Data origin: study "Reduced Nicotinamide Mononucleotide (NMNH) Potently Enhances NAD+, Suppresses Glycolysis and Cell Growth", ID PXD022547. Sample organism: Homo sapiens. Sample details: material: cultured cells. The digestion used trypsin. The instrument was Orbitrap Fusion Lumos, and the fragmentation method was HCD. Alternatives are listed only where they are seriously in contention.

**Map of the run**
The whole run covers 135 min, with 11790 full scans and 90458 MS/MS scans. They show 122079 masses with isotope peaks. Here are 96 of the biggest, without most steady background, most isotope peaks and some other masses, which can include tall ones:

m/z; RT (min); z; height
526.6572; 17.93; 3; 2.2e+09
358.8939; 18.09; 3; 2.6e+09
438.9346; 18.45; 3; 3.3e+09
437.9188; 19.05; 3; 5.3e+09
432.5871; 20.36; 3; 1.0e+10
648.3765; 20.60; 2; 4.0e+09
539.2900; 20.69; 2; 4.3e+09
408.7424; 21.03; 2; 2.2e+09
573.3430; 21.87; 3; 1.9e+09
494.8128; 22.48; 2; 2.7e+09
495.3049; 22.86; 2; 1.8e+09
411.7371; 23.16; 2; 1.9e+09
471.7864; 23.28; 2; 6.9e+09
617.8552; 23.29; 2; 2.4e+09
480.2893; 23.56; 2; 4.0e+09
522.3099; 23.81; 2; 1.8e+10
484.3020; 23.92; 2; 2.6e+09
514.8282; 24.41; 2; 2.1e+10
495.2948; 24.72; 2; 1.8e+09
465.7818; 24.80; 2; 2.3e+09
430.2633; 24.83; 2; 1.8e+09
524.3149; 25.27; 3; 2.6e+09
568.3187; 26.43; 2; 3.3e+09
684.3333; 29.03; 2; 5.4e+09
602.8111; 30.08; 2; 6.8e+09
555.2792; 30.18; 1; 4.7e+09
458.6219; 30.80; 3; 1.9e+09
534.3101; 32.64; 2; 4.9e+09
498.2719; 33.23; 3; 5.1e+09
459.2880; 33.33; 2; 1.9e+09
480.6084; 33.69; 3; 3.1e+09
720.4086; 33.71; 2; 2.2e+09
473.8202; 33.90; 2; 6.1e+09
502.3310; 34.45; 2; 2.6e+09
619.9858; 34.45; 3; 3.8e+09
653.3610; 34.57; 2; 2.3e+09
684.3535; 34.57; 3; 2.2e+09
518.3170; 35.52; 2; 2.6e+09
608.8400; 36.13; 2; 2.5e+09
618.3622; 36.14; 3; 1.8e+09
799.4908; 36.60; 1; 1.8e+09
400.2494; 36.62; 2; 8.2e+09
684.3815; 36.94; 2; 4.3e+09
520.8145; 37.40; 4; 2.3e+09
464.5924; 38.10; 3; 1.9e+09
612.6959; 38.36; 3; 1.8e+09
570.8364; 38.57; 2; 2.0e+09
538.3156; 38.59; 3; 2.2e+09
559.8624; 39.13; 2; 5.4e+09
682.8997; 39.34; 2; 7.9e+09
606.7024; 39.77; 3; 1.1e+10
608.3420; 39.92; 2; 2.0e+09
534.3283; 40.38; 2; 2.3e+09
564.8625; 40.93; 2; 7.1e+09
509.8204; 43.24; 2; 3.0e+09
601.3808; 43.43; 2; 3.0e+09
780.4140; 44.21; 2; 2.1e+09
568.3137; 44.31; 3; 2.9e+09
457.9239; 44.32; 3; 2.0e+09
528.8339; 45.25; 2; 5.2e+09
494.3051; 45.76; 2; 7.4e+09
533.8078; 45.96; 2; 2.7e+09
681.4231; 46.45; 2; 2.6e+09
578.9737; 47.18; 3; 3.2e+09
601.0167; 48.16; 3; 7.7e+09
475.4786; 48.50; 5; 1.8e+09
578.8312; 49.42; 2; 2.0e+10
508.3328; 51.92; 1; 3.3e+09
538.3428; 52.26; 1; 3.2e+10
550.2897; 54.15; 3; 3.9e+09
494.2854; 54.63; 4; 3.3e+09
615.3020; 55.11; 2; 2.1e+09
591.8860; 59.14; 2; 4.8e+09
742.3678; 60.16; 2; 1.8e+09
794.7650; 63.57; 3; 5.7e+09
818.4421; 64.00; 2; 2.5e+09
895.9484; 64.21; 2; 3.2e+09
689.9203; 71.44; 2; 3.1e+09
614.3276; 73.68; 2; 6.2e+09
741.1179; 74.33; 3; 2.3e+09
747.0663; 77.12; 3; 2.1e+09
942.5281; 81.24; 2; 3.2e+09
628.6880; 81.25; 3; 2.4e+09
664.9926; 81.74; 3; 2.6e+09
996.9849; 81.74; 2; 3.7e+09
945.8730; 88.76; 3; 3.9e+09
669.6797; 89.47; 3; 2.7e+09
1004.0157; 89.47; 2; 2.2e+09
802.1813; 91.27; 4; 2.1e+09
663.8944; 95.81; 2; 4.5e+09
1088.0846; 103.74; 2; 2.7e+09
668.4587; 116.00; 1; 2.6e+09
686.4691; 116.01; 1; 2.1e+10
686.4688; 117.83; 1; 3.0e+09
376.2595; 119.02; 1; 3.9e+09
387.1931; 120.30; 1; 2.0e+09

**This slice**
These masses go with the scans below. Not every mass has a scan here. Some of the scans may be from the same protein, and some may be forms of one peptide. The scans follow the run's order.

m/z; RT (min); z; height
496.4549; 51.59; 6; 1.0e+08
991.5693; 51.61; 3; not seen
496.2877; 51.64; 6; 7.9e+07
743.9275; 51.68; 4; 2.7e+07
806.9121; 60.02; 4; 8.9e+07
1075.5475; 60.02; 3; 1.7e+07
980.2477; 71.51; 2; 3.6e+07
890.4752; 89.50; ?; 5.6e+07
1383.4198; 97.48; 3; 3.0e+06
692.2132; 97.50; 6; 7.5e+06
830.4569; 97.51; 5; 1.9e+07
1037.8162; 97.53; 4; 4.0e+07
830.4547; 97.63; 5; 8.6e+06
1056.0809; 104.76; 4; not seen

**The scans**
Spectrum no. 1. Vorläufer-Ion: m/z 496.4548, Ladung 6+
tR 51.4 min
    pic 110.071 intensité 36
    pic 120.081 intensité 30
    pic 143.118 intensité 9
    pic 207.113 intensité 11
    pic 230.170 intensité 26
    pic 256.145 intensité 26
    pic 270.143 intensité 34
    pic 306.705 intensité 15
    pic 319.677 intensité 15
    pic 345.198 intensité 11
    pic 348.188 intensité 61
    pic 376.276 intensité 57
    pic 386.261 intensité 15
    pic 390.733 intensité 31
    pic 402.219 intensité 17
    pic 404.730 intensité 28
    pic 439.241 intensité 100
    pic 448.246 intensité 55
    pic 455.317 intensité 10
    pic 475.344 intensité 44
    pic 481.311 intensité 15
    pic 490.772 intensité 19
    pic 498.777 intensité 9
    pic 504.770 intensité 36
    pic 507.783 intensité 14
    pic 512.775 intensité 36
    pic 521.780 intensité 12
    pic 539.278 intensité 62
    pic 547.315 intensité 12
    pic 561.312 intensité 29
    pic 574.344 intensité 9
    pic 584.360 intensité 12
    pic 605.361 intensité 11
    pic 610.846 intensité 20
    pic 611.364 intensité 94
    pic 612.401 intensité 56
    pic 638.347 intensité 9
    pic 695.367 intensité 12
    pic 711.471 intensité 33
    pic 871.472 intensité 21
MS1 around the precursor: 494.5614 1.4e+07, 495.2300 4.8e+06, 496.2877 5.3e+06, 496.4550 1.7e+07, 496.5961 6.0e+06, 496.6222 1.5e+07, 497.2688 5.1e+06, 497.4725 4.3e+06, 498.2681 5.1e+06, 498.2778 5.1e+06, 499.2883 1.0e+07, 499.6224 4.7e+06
Identified fragments: 110.071 = immonium H, 120.081 = immonium F, 230.170 = cleaved tag, 270.143 = b3++, 306.705 = y3++, 319.677 = b4++, 345.198 = b1, 348.188 = b5++, 376.276 = y1, 402.219 = b2, 404.730 = b6++, 439.241 = b7-H2O++, 448.246 = b7++, 455.317 = int PK[TMT6plex], 475.344 = y2, 481.311 = y6++, 512.775 = b8-H2O++, 521.780 = b8++, 539.278 = b3, 574.344 = y8++, 584.360 = int PK[TMT6plex]E, 611.364 = y12+++, 612.401 = y3, 638.347 = b4, 695.367 = b5, 711.471 = y4, 871.472 = int PK[TMT6plex]ETGE
Possible sequences:
1. [TMT6plex]-N[Deamidated]GHVGISFVPK[TMT6plex]ETGEHLVHVK[TMT6plex] at M+1: 70%
Source protein: Filamin-A (FLNA, P21333), if the peptide is right

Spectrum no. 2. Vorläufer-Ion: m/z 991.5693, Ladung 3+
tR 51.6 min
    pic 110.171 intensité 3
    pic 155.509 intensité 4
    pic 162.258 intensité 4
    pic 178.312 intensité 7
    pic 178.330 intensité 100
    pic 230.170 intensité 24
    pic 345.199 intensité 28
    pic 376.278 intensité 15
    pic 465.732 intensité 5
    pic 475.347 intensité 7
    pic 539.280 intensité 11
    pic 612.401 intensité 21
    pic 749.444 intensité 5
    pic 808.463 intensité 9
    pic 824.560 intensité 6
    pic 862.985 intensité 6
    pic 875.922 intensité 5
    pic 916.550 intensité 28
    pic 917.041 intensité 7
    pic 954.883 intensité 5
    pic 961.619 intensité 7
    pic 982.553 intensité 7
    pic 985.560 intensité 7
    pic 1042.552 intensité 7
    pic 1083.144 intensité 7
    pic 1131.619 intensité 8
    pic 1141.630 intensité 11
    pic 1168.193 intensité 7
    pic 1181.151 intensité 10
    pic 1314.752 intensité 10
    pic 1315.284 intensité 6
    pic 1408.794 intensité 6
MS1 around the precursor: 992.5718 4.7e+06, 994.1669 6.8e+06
Identified fragments: 230.170 = cleaved tag, 345.199 = b1, 376.278 = y1, 475.347 = y2, 539.280 = b3, 612.401 = y3, 808.463 = b6, 824.560 = y5, 862.985 = b12++, 916.550 = y12++, 961.619 = y6, 985.560 = precursor-H2O+++, 1042.552 = b8, 1083.144 = y15++, 1131.619 = b17++, 1141.630 = b9, 1168.193 = y17++, 1181.151 = b18++, 1314.752 = y20++
Possible sequences:
1. [TMT6plex]-N[Deamidated]GHVGISFVPK[TMT6plex]ETGEHLVHVK[TMT6plex]: 99%
Source protein: Filamin-A (FLNA, P21333)

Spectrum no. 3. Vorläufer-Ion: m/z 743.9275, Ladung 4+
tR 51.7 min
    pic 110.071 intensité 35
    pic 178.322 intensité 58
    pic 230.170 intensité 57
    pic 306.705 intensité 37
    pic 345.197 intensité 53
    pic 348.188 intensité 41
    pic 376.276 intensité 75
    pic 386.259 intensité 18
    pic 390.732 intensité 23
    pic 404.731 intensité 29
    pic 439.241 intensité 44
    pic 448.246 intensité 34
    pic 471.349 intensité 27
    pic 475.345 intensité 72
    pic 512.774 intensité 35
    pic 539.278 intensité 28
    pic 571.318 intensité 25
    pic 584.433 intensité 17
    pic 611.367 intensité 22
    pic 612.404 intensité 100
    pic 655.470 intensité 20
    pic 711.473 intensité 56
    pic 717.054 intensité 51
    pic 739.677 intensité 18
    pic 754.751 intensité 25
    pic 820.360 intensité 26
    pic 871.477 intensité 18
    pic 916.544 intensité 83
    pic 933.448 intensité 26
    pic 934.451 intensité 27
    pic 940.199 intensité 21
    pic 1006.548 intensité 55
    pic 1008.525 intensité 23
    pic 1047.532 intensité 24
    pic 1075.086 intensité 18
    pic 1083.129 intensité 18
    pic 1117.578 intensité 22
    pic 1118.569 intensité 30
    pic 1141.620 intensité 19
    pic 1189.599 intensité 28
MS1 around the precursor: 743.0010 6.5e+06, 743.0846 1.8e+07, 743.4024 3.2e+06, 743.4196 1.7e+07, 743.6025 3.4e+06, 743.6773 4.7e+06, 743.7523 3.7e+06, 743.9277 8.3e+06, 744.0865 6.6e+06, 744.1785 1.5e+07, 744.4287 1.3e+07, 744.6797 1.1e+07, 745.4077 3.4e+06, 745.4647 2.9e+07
The same neutral mass as scan 2, in a different charge state and at about the same time. The peaks in common include scan 2's b1, b3, b9, y1, y2, y3, y12++ and y15++.
Identified fragments: 110.071 = immonium H, 230.170 = cleaved tag, 306.705 = y3++, 345.197 = b1, 348.188 = b5++, 376.276 = y1, 404.731 = b6++, 439.241 = b7-H2O++, 448.246 = b7++, 475.345 = y2, 512.774 = b8-H2O++, 539.278 = b3, 571.318 = b9++, 611.367 = y12+++, 612.404 = y3, 711.473 = y4, 717.054 = b16+++, 739.677 = precursor-NH3++++, 754.751 = b17+++, 871.477 = int PK[TMT6plex]ETGE, 916.544 = y12++, 1006.548 = b15++, 1075.086 = b16++, 1083.129 = y15++, 1141.620 = b9
Possible sequences:
1. [TMT6plex]-N[Deamidated]GHVGISFVPK[TMT6plex]ETGEHLVHVK[TMT6plex]: 98%
Source protein: Filamin-A (FLNA, P21333)

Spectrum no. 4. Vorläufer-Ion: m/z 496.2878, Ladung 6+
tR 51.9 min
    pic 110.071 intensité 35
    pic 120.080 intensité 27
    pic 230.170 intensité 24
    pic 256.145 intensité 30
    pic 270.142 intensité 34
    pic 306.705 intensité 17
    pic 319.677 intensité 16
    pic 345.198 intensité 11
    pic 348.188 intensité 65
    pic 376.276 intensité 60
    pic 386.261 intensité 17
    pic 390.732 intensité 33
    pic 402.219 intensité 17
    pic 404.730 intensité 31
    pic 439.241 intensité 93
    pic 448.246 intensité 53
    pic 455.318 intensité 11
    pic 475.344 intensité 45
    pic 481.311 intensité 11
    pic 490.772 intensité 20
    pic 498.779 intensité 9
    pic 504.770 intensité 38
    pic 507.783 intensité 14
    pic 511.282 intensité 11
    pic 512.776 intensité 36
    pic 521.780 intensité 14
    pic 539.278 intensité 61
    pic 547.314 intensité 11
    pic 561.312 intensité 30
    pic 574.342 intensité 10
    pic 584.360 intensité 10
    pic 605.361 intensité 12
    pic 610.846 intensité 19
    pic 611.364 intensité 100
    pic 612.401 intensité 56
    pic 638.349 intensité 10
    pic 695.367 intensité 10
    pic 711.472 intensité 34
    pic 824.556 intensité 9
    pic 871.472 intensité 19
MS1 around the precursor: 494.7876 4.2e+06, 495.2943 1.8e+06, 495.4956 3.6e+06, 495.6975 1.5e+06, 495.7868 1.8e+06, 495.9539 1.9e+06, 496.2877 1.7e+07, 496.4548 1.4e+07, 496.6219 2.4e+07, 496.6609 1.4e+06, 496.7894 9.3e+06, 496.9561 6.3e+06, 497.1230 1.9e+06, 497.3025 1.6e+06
Same neutral mass as scan 3, in a different charge state and at about the same time. Shared peaks include that scan's b6++, b7++, y1, y2, y3, y3++, y4 and y12+++.
Identified fragments: 110.071 = immonium H, 120.080 = immonium F, 230.170 = cleaved tag, 270.142 = b3++, 306.705 = y3++, 319.677 = b4++, 345.198 = b1, 348.188 = b5++, 376.276 = y1, 402.219 = b2, 404.730 = b6++, 439.241 = b7-H2O++, 448.246 = b7++, 455.318 = int PK[TMT6plex], 475.344 = y2, 481.311 = y6++, 511.282 = a3, 512.776 = b8-H2O++, 521.780 = b8++, 539.278 = b3, 574.342 = y8++, 584.360 = int PK[TMT6plex]E, 611.364 = y12+++, 612.401 = y3, 638.349 = b4, 695.367 = b5, 711.472 = y4, 824.556 = y5, 871.472 = int PK[TMT6plex]ETGE
Possible sequences:
1. [TMT6plex]-N[Deamidated]GHVGISFVPK[TMT6plex]ETGEHLVHVK[TMT6plex]: 99%
Source protein: Filamin-A (FLNA, P21333)

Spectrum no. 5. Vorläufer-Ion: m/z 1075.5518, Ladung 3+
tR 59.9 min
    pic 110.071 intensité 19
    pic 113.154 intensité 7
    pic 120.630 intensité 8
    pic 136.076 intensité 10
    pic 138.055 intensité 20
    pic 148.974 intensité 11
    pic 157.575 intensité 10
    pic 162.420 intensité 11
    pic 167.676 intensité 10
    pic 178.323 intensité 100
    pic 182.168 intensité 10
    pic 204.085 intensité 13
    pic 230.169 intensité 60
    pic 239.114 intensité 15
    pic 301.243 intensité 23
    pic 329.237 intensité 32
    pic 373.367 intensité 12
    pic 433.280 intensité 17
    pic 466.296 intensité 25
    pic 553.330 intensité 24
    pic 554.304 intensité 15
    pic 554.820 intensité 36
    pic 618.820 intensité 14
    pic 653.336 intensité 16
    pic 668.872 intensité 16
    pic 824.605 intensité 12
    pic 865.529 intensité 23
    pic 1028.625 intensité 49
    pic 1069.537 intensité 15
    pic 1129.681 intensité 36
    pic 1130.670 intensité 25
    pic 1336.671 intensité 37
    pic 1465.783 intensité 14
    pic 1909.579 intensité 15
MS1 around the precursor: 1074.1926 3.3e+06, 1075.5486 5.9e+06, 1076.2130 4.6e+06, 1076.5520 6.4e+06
Identified fragments: 110.071 = immonium H, 136.076 = immonium Y, 230.169 = cleaved tag, 301.243 = a1, 329.237 = b1, 433.280 = y5++, 466.296 = b2, 553.330 = b3, 554.304 = b9++, 554.820 = y7++, 618.820 = b10++, 668.872 = y9++, 1069.537 = precursor-H2O+++, 1336.671 = y21++, 1465.783 = y10
Possible sequences:
1. [TMT6plex]-VHSPSGALEEC[Carbamidomethyl]YVTEIDQDK[TMT6plex]YAVR: 90%
Source protein: Filamin-A (FLNA, P21333)

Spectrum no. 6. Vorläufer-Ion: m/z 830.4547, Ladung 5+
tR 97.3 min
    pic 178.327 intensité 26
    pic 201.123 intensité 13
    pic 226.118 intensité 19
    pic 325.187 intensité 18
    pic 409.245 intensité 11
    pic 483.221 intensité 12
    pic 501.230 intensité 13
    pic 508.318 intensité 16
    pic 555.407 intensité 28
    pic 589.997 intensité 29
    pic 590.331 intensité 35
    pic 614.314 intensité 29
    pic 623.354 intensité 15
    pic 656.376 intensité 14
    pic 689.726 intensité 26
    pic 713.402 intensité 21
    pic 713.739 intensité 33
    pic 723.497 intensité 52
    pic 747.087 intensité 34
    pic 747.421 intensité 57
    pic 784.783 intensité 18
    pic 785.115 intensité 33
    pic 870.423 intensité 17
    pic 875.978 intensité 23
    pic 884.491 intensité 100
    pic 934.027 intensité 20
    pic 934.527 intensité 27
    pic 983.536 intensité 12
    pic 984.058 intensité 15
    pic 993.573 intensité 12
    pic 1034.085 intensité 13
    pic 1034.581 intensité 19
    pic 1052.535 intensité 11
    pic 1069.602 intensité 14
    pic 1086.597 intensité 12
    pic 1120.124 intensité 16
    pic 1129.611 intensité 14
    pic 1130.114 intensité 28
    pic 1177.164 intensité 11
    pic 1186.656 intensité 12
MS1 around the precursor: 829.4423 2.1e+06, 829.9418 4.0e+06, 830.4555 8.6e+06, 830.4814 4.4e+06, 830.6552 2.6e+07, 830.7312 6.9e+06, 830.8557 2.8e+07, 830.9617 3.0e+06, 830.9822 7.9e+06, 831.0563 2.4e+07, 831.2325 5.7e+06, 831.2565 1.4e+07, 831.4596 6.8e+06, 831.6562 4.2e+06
Identified fragments: 201.123 = int IS, 226.118 = b3-H2O, 325.187 = int PIN, 483.221 = b6-H2O, 501.230 = b6, 508.318 = y6++, 589.997 = y13+++, 590.331 = y13+++ isotope, 614.314 = b7, 689.726 = y16+++, 713.402 = y17+++, 713.739 = y17+++ isotope, 747.087 = y18+++, 747.421 = y18+++ isotope, 784.783 = y19+++, 785.115 = y19+++ isotope, 875.978 = y13-NH3++, 884.491 = y13++, 934.027 = y14++, 934.527 = y14++ isotope, 1034.085 = y16++, 1034.581 = y16++ isotope, 1069.602 = y17++, 1120.124 = y18++
Possible sequences:
1. VGSAADIPINISETDLSLLTATVVPPSGREEPC[Carbamidomethyl]LLK[TMT6plex]R: 90%
Source protein: Filamin-A (FLNA, P21333)

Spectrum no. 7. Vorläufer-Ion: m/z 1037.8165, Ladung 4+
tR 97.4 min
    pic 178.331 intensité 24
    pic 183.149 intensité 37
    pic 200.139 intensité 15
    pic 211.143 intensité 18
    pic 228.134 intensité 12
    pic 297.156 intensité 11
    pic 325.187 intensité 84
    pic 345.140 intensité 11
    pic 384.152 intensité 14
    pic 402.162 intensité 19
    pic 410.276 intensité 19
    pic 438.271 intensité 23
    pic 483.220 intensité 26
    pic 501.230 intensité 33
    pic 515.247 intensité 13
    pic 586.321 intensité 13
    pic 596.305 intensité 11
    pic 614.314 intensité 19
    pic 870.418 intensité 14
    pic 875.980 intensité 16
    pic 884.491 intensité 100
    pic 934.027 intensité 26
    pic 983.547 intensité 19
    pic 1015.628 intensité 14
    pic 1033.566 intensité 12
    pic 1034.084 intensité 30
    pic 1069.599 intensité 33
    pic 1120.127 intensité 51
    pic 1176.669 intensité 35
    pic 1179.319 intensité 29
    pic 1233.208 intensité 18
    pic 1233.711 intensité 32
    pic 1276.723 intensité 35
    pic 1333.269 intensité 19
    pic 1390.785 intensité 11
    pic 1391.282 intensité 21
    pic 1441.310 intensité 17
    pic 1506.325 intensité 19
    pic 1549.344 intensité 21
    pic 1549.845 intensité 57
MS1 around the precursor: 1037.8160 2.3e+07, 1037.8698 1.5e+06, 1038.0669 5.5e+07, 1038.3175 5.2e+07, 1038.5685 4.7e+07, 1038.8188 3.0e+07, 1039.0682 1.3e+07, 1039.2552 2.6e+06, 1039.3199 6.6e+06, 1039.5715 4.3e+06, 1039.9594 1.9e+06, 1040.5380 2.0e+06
The same neutral mass as scan 6, at another charge and at about the same time. The peaks in common include that scan's b6, b7, y13++, y14++, y16++, y17++ and y18++.
Identified fragments: 183.149 = int IP-CO, 200.139 = int IN-CO, 211.143 = int IP, 228.134 = int IN, 297.156 = b4-H2O, 325.187 = int PIN, 345.140 = int SAAD, 438.271 = int IPIN, 483.220 = b6-H2O, 501.230 = b6, 586.321 = a7, 596.305 = b7-H2O, 614.314 = b7, 875.980 = y13-NH3++, 884.491 = y13++, 934.027 = y14++, 1015.628 = y6, 1033.566 = precursor-NH3++++, 1034.084 = y16++, 1069.599 = y17++, 1120.127 = y18++, 1176.669 = y19++, 1233.208 = y20++, 1233.711 = y20++ isotope, 1276.723 = y21++, 1333.269 = y22++, 1390.785 = y23++, 1391.282 = y23++ isotope, 1441.310 = y24++, 1549.344 = y26++, 1549.845 = y26++ isotope
Possible sequences:
1. VGSAADIPINISETDLSLLTATVVPPSGREEPC[Carbamidomethyl]LLK[TMT6plex]R: 90%
Source protein: Filamin-A (FLNA, P21333)

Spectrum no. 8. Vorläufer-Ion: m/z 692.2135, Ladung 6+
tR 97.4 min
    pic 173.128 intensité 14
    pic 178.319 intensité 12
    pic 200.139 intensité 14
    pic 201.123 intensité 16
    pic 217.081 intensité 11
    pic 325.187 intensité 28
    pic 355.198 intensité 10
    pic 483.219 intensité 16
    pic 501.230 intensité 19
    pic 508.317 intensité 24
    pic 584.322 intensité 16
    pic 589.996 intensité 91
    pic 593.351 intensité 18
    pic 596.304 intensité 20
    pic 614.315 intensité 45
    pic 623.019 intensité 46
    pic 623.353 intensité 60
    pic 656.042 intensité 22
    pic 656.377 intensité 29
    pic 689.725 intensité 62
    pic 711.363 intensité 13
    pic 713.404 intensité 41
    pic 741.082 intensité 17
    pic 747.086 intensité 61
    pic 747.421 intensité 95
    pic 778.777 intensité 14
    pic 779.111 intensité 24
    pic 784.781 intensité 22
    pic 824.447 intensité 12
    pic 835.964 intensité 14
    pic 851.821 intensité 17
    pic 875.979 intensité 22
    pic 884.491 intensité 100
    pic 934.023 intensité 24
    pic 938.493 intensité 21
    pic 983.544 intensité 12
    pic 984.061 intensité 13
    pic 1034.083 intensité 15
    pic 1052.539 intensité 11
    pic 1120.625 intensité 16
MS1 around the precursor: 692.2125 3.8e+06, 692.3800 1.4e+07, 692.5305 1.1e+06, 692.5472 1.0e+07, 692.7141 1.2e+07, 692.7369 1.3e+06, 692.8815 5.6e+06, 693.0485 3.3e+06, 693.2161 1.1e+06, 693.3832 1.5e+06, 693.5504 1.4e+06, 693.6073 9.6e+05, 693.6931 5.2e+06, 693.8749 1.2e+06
The same neutral mass as scan 6, in a different charge state and at about the same time. Recurring here: scan 6's y13++, y13+++, y14++, y16++, y16+++, y17+++, y18+++ and y19+++.
Identified fragments: 173.128 = int IS-CO, 201.123 = int IS, 217.081 = int SE, 325.187 = int PIN, 483.219 = b6-H2O, 501.230 = b6, 508.317 = y6++, 589.996 = y13+++, 596.304 = b7-H2O, 614.315 = b7, 623.019 = y14+++, 623.353 = y14+++ isotope, 656.042 = y15+++, 656.377 = y15+++ isotope, 689.725 = y16+++, 711.363 = b8, 713.404 = y17+++, 747.086 = y18+++, 747.421 = y18+++ isotope, 784.781 = y19+++, 824.447 = b9, 835.964 = y12++, 875.979 = y13-NH3++, 884.491 = y13++, 934.023 = y14++, 938.493 = b10, 1034.083 = y16++
Possible sequences:
1. VGSAADIPINISETDLSLLTATVVPPSGREEPC[Carbamidomethyl]LLK[TMT6plex]R: 90%
Source protein: Filamin-A (FLNA, P21333)

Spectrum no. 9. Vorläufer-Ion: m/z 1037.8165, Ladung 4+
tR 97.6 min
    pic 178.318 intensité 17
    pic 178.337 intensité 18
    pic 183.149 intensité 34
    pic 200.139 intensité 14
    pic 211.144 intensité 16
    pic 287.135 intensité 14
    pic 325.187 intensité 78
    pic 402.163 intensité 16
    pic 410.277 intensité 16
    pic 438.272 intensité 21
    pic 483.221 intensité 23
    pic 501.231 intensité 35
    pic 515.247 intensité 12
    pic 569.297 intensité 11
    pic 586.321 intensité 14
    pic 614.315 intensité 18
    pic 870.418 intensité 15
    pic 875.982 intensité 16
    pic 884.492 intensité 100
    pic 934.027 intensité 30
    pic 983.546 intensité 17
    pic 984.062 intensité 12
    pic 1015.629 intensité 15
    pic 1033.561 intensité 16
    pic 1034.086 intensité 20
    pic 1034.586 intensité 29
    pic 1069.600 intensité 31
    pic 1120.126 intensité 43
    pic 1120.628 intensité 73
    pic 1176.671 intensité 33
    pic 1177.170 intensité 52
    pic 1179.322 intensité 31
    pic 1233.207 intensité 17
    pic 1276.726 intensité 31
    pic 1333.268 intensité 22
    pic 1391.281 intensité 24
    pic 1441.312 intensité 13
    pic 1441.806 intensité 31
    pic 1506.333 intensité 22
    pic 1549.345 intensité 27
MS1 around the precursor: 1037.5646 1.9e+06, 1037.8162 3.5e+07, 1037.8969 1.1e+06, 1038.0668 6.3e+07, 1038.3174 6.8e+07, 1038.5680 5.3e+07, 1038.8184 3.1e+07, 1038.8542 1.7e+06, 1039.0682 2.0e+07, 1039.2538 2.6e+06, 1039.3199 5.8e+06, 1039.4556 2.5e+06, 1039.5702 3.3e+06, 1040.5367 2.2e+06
The same precursor as scan 7 and at about the same time. Shared peaks include scan 7's y17++, y18++, y19++, y20++, y21++, y22++, y24++ and y26++.
Identified fragments: 183.149 = int IP-CO, 211.144 = int IP, 287.135 = int GSAA, 325.187 = int PIN, 438.272 = int IPIN, 483.221 = b6-H2O, 501.231 = b6, 586.321 = a7, 614.315 = b7, 875.982 = y13-NH3++, 884.492 = y13++, 934.027 = y14++, 1015.629 = y6, 1033.561 = precursor-NH3++++, 1034.086 = y16++, 1034.586 = y16++ isotope, 1069.600 = y17++, 1120.126 = y18++, 1120.628 = y18++ isotope, 1176.671 = y19++, 1177.170 = y19++ isotope, 1233.207 = y20++, 1276.726 = y21++, 1333.268 = y22++, 1441.312 = y24++, 1441.806 = y24++ isotope, 1549.345 = y26++
Possible sequences:
1. VGSAADIPINISETDLSLLTATVVPPSGREEPC[Carbamidomethyl]LLK[TMT6plex]R: 90%
Source protein: Filamin-A (FLNA, P21333)

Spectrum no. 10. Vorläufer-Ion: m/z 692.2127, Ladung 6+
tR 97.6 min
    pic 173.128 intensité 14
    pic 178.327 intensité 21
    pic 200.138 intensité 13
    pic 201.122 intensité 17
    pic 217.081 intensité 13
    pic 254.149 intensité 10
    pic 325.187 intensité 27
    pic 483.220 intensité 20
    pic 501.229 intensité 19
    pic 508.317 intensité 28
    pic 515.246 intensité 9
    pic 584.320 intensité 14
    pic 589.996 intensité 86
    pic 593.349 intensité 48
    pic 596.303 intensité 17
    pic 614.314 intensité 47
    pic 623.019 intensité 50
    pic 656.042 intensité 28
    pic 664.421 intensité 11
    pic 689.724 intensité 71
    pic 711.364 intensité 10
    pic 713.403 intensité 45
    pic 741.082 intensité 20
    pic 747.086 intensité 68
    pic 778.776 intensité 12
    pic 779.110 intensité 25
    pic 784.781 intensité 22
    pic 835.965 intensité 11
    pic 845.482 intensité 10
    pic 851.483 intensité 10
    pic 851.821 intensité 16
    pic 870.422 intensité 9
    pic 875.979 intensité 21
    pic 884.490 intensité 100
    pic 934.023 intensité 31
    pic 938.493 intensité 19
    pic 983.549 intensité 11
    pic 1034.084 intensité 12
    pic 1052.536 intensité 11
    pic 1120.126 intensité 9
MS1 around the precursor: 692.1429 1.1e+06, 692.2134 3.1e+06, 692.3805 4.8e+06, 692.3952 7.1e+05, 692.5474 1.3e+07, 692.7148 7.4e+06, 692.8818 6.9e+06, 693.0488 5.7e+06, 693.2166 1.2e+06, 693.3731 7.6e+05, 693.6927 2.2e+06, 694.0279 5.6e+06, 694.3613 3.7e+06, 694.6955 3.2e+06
Same neutral mass as scan 7, in a different charge state and at about the same time. The peaks in common include that scan's b6, b7, y13++, y14++, y16++ and y18++.
Identified fragments: 173.128 = int IS-CO, 201.122 = int IS, 217.081 = int SE, 325.187 = int PIN, 483.220 = b6-H2O, 501.229 = b6, 508.317 = y6++, 589.996 = y13+++, 596.303 = b7-H2O, 614.314 = b7, 623.019 = y14+++, 656.042 = y15+++, 689.724 = y16+++, 711.364 = b8, 713.403 = y17+++, 747.086 = y18+++, 784.781 = y19+++, 835.965 = y12++, 851.483 = y21+++, 851.821 = y21+++ isotope, 875.979 = y13-NH3++, 884.490 = y13++, 934.023 = y14++, 938.493 = b10, 983.549 = y15++, 1034.084 = y16++, 1120.126 = y18++
Possible sequences:
1. VGSAADIPINISETDLSLLTATVVPPSGREEPC[Carbamidomethyl]LLK[TMT6plex]R: 90%
Source protein: Filamin-A (FLNA, P21333)

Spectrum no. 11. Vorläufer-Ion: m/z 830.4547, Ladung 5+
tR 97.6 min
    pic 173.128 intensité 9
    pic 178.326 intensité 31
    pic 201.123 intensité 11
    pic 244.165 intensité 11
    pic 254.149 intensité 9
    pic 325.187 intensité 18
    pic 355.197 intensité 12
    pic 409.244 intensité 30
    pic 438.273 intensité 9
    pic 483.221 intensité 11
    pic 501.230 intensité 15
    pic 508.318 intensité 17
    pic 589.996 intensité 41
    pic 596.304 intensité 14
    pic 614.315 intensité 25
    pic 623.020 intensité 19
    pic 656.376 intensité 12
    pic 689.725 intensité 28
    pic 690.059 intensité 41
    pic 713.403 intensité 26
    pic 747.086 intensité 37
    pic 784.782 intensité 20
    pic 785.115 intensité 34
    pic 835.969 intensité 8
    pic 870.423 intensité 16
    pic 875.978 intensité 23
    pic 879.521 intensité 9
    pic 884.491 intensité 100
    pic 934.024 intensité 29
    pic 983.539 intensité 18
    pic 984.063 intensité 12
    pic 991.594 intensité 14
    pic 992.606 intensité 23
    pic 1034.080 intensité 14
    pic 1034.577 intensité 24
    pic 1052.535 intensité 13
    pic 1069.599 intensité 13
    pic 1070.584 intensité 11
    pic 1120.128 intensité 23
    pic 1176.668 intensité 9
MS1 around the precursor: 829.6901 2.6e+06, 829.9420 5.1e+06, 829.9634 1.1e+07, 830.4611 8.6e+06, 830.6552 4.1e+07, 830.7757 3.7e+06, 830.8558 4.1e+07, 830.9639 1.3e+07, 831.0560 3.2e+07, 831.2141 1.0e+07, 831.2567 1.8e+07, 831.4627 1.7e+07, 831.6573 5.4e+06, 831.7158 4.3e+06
Same precursor as scan 6 and at about the same time. Shared peaks include that scan's y14++, y16++, y16+++, y17++, y17+++, y18++, y18+++ and y19+++.
Identified fragments: 173.128 = int IS-CO, 201.123 = int IS, 325.187 = int PIN, 438.273 = int IPIN, 483.221 = b6-H2O, 501.230 = b6, 508.318 = y6++, 589.996 = y13+++, 596.304 = b7-H2O, 614.315 = b7, 623.020 = y14+++, 689.725 = y16+++, 690.059 = y16+++ isotope, 713.403 = y17+++, 747.086 = y18+++, 784.782 = y19+++, 785.115 = y19+++ isotope, 835.969 = y12++, 875.978 = y13-NH3++, 884.491 = y13++, 934.024 = y14++, 1034.080 = y16++, 1034.577 = y16++ isotope, 1069.599 = y17++, 1120.128 = y18++, 1176.668 = y19++
Possible sequences:
1. VGSAADIPINISETDLSLLTATVVPPSGREEPC[Carbamidomethyl]LLK[TMT6plex]R: 90%
Source protein: Filamin-A (FLNA, P21333)

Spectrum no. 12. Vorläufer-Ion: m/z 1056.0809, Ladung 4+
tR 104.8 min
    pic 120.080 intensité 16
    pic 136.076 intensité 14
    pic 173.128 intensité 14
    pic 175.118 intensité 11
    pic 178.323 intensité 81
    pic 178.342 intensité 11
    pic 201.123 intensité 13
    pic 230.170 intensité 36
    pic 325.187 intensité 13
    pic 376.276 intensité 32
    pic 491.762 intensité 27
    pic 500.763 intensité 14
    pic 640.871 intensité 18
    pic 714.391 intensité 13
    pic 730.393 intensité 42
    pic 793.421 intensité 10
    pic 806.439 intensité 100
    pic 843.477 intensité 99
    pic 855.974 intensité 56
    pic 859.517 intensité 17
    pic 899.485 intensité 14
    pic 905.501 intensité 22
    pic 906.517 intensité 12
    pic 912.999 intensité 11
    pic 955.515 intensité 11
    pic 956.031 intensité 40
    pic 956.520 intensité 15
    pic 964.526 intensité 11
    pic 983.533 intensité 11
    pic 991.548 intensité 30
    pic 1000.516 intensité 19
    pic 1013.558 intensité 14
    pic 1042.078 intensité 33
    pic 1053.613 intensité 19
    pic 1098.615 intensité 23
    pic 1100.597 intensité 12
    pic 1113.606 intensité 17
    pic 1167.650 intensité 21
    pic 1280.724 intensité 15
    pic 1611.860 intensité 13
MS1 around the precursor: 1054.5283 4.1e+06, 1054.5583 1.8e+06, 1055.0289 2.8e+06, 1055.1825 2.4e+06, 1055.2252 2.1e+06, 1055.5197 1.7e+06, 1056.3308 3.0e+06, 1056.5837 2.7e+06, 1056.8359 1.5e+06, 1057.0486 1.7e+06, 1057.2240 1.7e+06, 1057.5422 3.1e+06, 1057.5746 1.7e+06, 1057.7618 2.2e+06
Identified fragments: 173.128 = int IS-CO, 201.123 = int IS, 230.170 = cleaved tag, 325.187 = int PIN, 376.276 = y1, 730.393 = b6, 806.439 = y12++, 843.477 = b7, 855.974 = y13++, 859.517 = y5, 905.501 = y14++, 956.031 = y15++, 991.548 = y16++, 1042.078 = y17++, 1053.613 = b9, 1098.615 = y18++, 1167.650 = b10, 1611.860 = y12
Possible sequences:
1. [TMT6plex]-VGSAADIPINISETDLSLLTATVVPPSGREEPC[Carbamidomethyl]LLK[TMT6plex]: 90%
Source protein: Filamin-A (FLNA, P21333)

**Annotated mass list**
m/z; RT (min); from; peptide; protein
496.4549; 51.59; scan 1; [TMT6plex]-N[Deamidated]GHVGISFVPK[TMT6plex]ETGEHLVHVK[TMT6plex] at M+1 (uncertain); FLNA, if the peptide is right
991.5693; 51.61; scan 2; [TMT6plex]-N[Deamidated]GHVGISFVPK[TMT6plex]ETGEHLVHVK[TMT6plex]; FLNA
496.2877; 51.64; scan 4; [TMT6plex]-N[Deamidated]GHVGISFVPK[TMT6plex]ETGEHLVHVK[TMT6plex]; FLNA
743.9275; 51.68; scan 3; [TMT6plex]-N[Deamidated]GHVGISFVPK[TMT6plex]ETGEHLVHVK[TMT6plex]; FLNA
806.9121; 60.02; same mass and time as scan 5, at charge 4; [TMT6plex]-VHSPSGALEEC[Carbamidomethyl]YVTEIDQDK[TMT6plex]YAVR; FLNA
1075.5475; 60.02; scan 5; [TMT6plex]-VHSPSGALEEC[Carbamidomethyl]YVTEIDQDK[TMT6plex]YAVR; FLNA
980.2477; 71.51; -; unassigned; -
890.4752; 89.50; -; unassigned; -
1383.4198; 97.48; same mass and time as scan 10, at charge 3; VGSAADIPINISETDLSLLTATVVPPSGREEPC[Carbamidomethyl]LLK[TMT6plex]R; FLNA
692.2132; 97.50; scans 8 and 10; VGSAADIPINISETDLSLLTATVVPPSGREEPC[Carbamidomethyl]LLK[TMT6plex]R; FLNA
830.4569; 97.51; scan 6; VGSAADIPINISETDLSLLTATVVPPSGREEPC[Carbamidomethyl]LLK[TMT6plex]R; FLNA
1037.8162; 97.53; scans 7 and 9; VGSAADIPINISETDLSLLTATVVPPSGREEPC[Carbamidomethyl]LLK[TMT6plex]R; FLNA
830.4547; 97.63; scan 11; VGSAADIPINISETDLSLLTATVVPPSGREEPC[Carbamidomethyl]LLK[TMT6plex]R; FLNA
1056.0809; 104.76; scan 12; [TMT6plex]-VGSAADIPINISETDLSLLTATVVPPSGREEPC[Carbamidomethyl]LLK[TMT6plex]; FLNA

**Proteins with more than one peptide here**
- Scans 2, 3, 4, 5, 6, 7, 8, 9, 10, 11 and 12: 4 peptides of Filamin-A (FLNA, P21333). These scans cover residues 1965-2001, 2004-2024 and 2368-2391 of its 2647 residues. Scan 1 may belong here too.